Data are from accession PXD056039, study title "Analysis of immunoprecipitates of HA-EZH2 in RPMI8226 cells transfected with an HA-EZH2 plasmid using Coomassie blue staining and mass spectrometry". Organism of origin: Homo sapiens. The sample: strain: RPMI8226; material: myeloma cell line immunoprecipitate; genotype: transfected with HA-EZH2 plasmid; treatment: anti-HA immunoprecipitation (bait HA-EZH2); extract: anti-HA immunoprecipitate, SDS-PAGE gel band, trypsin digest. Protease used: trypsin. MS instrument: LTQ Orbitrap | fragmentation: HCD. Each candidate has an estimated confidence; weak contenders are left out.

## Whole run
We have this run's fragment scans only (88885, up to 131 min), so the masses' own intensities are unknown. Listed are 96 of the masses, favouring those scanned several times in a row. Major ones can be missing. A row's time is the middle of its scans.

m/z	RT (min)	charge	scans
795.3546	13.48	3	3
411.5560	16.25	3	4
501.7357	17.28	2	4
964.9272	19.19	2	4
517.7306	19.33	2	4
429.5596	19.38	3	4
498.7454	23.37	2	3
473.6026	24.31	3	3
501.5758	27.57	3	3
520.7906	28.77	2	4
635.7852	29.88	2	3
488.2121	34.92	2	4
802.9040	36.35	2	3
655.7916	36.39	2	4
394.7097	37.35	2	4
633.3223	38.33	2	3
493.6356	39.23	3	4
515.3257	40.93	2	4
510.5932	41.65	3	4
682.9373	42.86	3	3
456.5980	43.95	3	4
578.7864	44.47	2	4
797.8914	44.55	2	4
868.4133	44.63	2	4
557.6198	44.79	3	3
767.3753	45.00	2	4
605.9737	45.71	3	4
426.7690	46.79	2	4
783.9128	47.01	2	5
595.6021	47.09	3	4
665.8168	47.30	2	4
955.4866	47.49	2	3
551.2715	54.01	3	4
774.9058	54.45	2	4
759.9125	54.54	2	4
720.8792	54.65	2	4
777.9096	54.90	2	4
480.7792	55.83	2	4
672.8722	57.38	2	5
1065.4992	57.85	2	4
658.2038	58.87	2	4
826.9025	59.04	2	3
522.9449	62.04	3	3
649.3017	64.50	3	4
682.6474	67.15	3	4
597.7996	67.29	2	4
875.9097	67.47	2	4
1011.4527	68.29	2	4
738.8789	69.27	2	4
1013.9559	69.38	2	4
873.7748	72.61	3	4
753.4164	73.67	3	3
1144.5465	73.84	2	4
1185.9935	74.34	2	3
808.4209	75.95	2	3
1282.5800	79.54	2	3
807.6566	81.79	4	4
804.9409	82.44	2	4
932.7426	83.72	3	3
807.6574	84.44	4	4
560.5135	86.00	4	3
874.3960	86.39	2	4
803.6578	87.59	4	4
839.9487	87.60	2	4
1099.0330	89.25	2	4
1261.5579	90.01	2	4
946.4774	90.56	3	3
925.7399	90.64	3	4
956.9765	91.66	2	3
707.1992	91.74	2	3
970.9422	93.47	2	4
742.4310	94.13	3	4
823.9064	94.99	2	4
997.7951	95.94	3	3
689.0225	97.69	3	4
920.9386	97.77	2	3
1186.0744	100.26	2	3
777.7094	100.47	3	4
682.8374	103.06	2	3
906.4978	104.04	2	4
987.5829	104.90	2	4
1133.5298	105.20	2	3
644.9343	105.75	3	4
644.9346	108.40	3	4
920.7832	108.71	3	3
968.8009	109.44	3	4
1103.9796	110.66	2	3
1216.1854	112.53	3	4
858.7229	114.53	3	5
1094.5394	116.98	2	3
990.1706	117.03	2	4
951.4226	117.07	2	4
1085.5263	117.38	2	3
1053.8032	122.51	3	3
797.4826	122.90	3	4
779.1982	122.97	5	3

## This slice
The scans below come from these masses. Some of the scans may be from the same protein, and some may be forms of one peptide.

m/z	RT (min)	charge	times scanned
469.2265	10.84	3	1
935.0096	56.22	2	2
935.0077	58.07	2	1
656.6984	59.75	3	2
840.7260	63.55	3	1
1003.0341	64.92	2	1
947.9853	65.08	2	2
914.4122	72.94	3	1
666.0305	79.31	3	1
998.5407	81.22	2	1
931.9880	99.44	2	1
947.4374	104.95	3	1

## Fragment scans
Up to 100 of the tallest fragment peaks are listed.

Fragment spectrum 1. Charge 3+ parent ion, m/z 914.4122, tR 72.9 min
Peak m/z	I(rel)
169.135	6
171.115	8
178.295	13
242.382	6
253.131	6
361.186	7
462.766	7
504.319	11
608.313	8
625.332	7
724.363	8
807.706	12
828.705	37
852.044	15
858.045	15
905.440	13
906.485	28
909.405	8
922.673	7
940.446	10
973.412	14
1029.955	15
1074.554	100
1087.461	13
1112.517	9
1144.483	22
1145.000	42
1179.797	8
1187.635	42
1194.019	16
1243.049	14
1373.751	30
Fragment ions: 724.363: y6; 940.446: y8; 973.412: y16++; 1029.955: y17++; 1144.483: y19++; 1194.019: y20++; 828.705: y21+++; 171.115: b2
Sequences that fit:
#1 LGSPVDNLEDM[+15.9949]DRDDLTDDSVFTR - 0.90
From: Zinc finger protein 318 (ZNF318, Q5VUA4)

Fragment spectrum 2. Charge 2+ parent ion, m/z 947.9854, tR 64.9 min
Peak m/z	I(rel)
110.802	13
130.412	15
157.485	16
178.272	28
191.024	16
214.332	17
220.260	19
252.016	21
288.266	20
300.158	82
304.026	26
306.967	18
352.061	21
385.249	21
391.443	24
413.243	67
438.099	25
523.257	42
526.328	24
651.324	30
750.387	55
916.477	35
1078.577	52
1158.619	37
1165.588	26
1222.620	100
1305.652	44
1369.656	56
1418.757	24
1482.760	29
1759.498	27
Fragment ions: 523.257: y5; 651.324: y6; 750.387: y7; 1165.588: y11; 1222.620: y12; 1369.656: y13; 300.158: b3; 413.243: b4; 526.328: b5; 1158.619: y12-CH4SO; 1305.652: y13-CH4SO; 385.249: a4
Sequences that fit:
#1 ALDLLM[+15.9949]GSNTIVQSM[+15.9949]AAK - 0.99
From: 2-amino-3-ketobutyrate coenzyme A ligase, mitochondrial (GCAT, O75600)

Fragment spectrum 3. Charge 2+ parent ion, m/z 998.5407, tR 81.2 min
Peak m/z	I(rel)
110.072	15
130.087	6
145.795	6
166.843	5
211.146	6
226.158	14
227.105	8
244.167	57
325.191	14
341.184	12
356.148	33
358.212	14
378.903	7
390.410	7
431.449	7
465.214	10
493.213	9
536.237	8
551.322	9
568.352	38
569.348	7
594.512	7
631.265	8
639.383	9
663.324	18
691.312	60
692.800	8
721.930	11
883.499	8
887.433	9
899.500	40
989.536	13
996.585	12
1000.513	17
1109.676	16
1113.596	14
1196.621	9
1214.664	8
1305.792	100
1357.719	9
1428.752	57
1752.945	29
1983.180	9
Fragment ions: 244.167: y2; 358.212: y3; 568.352: y5; 639.383: y6; 1305.792: y12; 721.930: y13++; 899.500: y16++; 691.312: b6; 1357.719: b12; 1428.752: b13; 1752.945: b16; 130.087: y1-NH3; 226.158: y2-H2O; 341.184: y3-NH3; 551.322: y5-NH3; 536.237: b5-H2O; 211.146: internal-PI; 227.105: internal-PE; 325.191: internal-PLN; 356.148: internal-PEE; 493.213: internal-PEEH; 110.072: imm. H
Sequences that fit:
#1 [+27.9949]-VAPEEHPILLTEAPLNPK - 0.35
#2 something else - 0.65
From: POTE ankyrin domain family member E (POTEE, Q6S8J3) (or a close relative), if the peptide is right

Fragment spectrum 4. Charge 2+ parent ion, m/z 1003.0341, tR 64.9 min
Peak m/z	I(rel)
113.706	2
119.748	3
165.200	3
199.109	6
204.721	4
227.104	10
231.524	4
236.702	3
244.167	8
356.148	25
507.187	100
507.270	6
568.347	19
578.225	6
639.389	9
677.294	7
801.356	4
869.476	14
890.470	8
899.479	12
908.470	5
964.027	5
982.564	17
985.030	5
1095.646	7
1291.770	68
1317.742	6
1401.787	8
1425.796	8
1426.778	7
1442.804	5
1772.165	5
Fragment ions: none
Sequences that fit: no confident match

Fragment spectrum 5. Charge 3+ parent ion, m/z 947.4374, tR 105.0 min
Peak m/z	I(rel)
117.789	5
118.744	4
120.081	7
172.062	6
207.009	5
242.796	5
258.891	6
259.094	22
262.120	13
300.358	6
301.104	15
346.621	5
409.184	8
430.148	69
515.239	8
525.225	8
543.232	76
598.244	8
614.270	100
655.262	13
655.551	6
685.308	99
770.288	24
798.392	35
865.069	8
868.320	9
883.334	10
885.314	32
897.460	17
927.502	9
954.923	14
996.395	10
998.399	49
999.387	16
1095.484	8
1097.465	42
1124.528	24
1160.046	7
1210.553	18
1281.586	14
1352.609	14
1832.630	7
Fragment ions: 655.262: y6; 770.288: y7; 885.314: y8; 998.399: y9; 1097.465: y10; 1210.553: y11
Sequences that fit:
#1 ALQLNELTMDDDTAVLVIDN[+0.9840]GSGM[+15.9949]C[+57.0215]K - 0.90
From: POTE ankyrin domain family member E (POTEE, Q6S8J3) (or a close relative)

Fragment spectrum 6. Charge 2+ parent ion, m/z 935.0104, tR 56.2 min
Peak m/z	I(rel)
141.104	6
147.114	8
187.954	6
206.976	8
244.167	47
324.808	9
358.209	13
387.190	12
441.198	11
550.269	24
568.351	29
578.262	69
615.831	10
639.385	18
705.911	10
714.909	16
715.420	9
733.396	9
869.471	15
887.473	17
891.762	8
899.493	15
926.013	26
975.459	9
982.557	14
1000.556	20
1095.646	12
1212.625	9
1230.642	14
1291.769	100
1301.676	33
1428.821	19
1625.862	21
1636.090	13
Fragment ions: 147.114: y1; 244.167: y2; 358.209: y3; 568.351: y5; 639.385: y6; 869.471: y8; 982.557: y9; 1095.646: y10; 899.493: y16++; 887.473: b8; 1000.556: b9; 1230.642: b11; 615.831: b11++; 1301.676: b12; 1625.862: b15; 1212.625: b11-H2O; 141.104: a2; 926.013: precursor-H2O++
Sequences that fit:
#1 APEEHPILLTEAPLNPK - 0.99
From: POTE ankyrin domain family member E (POTEE, Q6S8J3) (or a close relative)

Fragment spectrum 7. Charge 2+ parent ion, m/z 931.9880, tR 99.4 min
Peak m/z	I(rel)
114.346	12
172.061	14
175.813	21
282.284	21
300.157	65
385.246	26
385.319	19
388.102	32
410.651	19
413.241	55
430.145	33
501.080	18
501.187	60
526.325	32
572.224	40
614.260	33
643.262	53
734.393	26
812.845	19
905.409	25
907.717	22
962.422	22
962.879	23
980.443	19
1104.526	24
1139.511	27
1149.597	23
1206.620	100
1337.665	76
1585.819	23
Relative to scan 2, the neutral mass is about 31.99 Da lighter. The peaks in common include scan 2's b3, b4 and b5. Shifted by that mass: that scan's y13 to 1337.665.
Fragment ions: 734.393: y7; 1149.597: y11; 1206.620: y12; 1337.665: y13; 300.157: b3; 413.241: b4; 526.325: b5; 385.246: a4
Sequences that fit:
#1 ALDLLMGSNTIVQSMAAK - 0.90
From: 2-amino-3-ketobutyrate coenzyme A ligase, mitochondrial (GCAT, O75600)

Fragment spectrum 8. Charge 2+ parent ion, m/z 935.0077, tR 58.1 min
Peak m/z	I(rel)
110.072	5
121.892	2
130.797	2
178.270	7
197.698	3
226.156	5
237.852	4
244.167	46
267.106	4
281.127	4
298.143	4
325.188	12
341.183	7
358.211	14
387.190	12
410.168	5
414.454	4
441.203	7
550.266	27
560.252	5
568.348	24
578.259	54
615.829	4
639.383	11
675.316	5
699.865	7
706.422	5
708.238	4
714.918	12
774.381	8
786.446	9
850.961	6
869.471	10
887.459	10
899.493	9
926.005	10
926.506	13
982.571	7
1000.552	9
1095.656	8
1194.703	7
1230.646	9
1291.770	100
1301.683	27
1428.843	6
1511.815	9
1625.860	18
Same precursor as scan 6, but 2 min later. Recurring here: scan 6's y2, y3, y5, y6, y8, y9, y10 and y16++.
Fragment ions: 244.167: y2; 358.211: y3; 568.348: y5; 639.383: y6; 869.471: y8; 982.571: y9; 1095.656: y10; 786.446: y14++; 850.961: y15++; 899.493: y16++; 298.143: b3; 774.381: b7; 887.459: b8; 1000.552: b9; 1230.646: b11; 615.829: b11++; 1301.683: b12; 699.865: b13++; 1511.815: b14; 1625.860: b15; 226.156: y2-H2O; 341.183: y3-NH3; 926.005: precursor-H2O++; 926.506: precursor-NH3++; 325.188: internal-PLN; 110.072: imm. H
Sequences that fit:
#1 APEEHPILLTEAPLNPK - 0.99
From: POTE ankyrin domain family member E (POTEE, Q6S8J3) (or a close relative)

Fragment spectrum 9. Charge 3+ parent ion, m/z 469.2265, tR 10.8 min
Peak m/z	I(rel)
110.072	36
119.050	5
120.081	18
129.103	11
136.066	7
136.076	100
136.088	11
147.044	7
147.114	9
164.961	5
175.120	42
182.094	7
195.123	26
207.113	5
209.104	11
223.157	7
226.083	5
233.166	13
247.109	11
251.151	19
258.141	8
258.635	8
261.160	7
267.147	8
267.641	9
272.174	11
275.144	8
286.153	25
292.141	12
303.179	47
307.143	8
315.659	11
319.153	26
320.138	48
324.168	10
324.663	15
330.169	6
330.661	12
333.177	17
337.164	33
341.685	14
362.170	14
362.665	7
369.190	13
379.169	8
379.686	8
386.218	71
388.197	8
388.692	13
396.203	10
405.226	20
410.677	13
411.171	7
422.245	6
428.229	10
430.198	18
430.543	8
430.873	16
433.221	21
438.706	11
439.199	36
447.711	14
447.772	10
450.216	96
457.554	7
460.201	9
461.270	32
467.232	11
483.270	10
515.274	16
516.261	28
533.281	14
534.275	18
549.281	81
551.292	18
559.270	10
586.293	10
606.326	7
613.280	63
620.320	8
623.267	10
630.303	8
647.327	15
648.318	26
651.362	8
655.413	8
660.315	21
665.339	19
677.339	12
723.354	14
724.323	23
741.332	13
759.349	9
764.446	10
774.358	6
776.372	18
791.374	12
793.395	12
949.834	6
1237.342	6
Fragment ions: 175.120: y1; 303.179: y2; 450.216: y3; 613.280: y4; 307.143: y4++; 741.332: y5; 337.164: b3; 551.292: b5; 665.339: b6; 333.177: b6++; 793.395: b7; 286.153: y2-NH3; 386.218: y3-CH4SO; 549.281: y4-CH4SO; 275.144: y4-CH4SO++; 677.339: y5-CH4SO; 630.303: y10-H2O++; 182.094: b2-H2O; 319.153: b3-H2O; 320.138: b3-NH3; 433.221: b4-NH3; 533.281: b5-H2O; 534.275: b5-NH3; 267.147: b5-H2O++; 267.641: b5-NH3++; 647.327: b6-H2O; 648.318: b6-NH3; 324.168: b6-H2O++; 324.663: b6-NH3++; 776.372: b7-NH3; 388.197: b7-H2O++; 388.692: b7-NH3++; 209.104: internal-AH; 223.157: internal-HL-CO; 251.151: internal-HL; 110.072: imm. H; 136.076: imm. Y
Sequences that fit:
#1 QAHLTNQYM[+15.9949]QR - 0.99
From: Polyadenylate-binding protein 1 (PABPC1, P11940)

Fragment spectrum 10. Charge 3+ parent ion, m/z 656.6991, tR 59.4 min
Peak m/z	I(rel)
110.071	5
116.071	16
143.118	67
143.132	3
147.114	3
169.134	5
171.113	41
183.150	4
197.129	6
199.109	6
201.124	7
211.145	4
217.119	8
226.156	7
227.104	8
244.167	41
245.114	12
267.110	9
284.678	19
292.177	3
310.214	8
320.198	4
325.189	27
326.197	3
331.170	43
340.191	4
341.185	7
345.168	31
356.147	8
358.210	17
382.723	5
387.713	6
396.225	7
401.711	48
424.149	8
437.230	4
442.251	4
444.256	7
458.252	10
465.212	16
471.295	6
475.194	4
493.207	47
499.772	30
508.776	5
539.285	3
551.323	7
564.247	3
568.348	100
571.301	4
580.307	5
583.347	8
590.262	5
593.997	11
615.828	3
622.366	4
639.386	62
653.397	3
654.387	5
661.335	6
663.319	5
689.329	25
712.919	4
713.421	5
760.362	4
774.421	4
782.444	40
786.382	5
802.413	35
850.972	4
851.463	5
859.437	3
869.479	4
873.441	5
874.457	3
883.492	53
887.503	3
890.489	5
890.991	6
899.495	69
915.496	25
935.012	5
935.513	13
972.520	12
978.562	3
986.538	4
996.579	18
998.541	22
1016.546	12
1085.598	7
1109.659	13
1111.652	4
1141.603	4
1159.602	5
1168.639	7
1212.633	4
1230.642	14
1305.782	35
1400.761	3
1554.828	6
Against scan 6, this peptide measures about 99.07 Da heavier. The peaks in common include that scan's y1, y2, y3, y5, y6, y8 and y16++. Shifted by that mass: that scan's b8 to 986.538 (b9 here), b12 to 1400.761 (b13 here).
Fragment ions: 147.114: y1; 244.167: y2; 358.210: y3; 471.295: y4; 568.348: y5; 284.678: y5++; 639.386: y6; 320.198: y6++; 869.479: y8; 1305.782: y12; 653.397: y12++; 850.972: y15++; 899.495: y16++; 935.012: y17++; 171.113: b2; 663.319: b6; 760.362: b7; 873.441: b8; 437.230: b8++; 986.538: b9; 1400.761: b13; 226.156: y2-H2O; 341.185: y3-NH3; 551.323: y5-NH3; 622.366: y6-NH3; 851.463: y8-H2O; 712.919: y13-H2O++; 713.421: y13-NH3++; 890.489: y16-H2O++; 890.991: y16-NH3++; 143.118: a2; 183.150: internal-PI-CO; 199.109: internal-PE-CO; 211.145: internal-PI; 227.104: internal-PE; 267.110: internal-EH; 325.189: internal-PLN; 356.147: internal-PEE; 396.225: internal-APLN; 493.207: internal-PEEH; 590.262: internal-PEEHP; 110.071: imm. H
Sequences that fit:
#1 VAPEEHPILLTEAPLNPK - 0.99
From: POTE ankyrin domain family member E (POTEE, Q6S8J3) (or a close relative)

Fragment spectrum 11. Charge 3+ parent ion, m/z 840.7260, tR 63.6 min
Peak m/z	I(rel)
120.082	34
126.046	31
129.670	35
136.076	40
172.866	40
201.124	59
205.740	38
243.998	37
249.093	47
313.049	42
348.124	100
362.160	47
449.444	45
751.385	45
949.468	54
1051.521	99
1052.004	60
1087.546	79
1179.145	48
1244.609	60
Fragment ions: 1244.609: y11; 949.468: y18++; 1051.521: y20++; 348.124: b3; 1052.004: b20++; 249.093: a2; 201.124: internal-IS; 120.082: imm. F
Sequences that fit:
#1 M[+15.9949]EAAGFTISGASHPIC[+57.0215]PVM[+15.9949]LGDAR - 0.60
#2 something else - 0.40
From: 2-amino-3-ketobutyrate coenzyme A ligase, mitochondrial (GCAT, O75600), if the peptide is right

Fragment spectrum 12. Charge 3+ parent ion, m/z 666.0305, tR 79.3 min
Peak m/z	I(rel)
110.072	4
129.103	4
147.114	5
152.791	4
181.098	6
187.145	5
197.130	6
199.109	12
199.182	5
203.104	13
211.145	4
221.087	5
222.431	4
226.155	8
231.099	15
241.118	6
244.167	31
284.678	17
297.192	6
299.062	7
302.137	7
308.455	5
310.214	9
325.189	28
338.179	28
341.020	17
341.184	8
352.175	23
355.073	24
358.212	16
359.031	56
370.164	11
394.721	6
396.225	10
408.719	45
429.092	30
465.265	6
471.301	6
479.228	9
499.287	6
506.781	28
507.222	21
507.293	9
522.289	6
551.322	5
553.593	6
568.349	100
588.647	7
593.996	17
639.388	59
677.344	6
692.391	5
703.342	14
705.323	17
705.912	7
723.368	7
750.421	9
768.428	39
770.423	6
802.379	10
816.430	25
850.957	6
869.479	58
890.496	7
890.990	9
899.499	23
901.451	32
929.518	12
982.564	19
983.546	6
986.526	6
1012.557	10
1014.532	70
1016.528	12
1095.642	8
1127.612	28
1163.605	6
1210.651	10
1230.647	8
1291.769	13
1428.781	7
Compared with scan 10, the neutral mass is about 27.99 Da heavier. Recurring here: scan 10's y2, y3, y4, y5, y5++, y6, y8 and y16++. Shifted by that mass: that scan's b2 to 199.109, b8 to 901.451, b9 to 1014.532.
Fragment ions: 147.114: y1; 244.167: y2; 358.212: y3; 471.301: y4; 568.349: y5; 284.678: y5++; 639.388: y6; 768.428: y7; 869.479: y8; 982.564: y9; 1095.642: y10; 899.499: y16++; 199.109: b2; 901.451: b8; 1014.532: b9; 1127.612: b10; 129.103: y1-H2O; 226.155: y2-H2O; 341.184: y3-NH3; 551.322: y5-NH3; 750.421: y7-H2O; 890.496: y16-H2O++; 890.990: y16-NH3++; 181.098: b2-H2O; 1210.651: b11-H2O; 203.104: internal-TE-CO; 211.145: internal-PI; 231.099: internal-TE; 302.137: internal-TEA; 325.189: internal-PLN; 396.225: internal-APLN; 703.342: internal-PEEHPI; 110.072: imm. H
Sequences that fit:
#1 [+27.9949]-VAPEEHPILLTEAPLNPK - 0.80
#2 something else - 0.20
From: POTE ankyrin domain family member E (POTEE, Q6S8J3) (or a close relative), if the peptide is right

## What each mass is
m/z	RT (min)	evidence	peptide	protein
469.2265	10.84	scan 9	QAHLTNQYM[+15.9949]QR	PABPC1
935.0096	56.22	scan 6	APEEHPILLTEAPLNPK	POTEE (or a close relative)
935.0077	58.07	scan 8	APEEHPILLTEAPLNPK	POTEE (or a close relative)
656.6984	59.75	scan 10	VAPEEHPILLTEAPLNPK	POTEE (or a close relative)
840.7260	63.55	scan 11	M[+15.9949]EAAGFTISGASHPIC[+57.0215]PVM[+15.9949]LGDAR (uncertain)	GCAT, if the peptide is right
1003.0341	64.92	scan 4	unlabelled	-
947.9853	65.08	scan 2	ALDLLM[+15.9949]GSNTIVQSM[+15.9949]AAK	GCAT
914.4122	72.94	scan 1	LGSPVDNLEDM[+15.9949]DRDDLTDDSVFTR	ZNF318
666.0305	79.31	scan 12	[+27.9949]-VAPEEHPILLTEAPLNPK (uncertain)	POTEE (or a close relative), if the peptide is right
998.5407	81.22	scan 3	[+27.9949]-VAPEEHPILLTEAPLNPK (only a guess)	POTEE (or a close relative), if the peptide is right
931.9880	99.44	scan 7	ALDLLMGSNTIVQSMAAK	GCAT
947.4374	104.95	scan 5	ALQLNELTMDDDTAVLVIDN[+0.9840]GSGM[+15.9949]C[+57.0215]K	POTEE (or a close relative)

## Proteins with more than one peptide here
- Scans 5, 6, 8 and 10: 3 peptides of POTE ankyrin domain family member E (POTEE, Q6S8J3). These scans cover residues 693-718 and 796-813 of its 1075 residues. Each could also come from a close relative. Scans 3 and 12 may belong here too.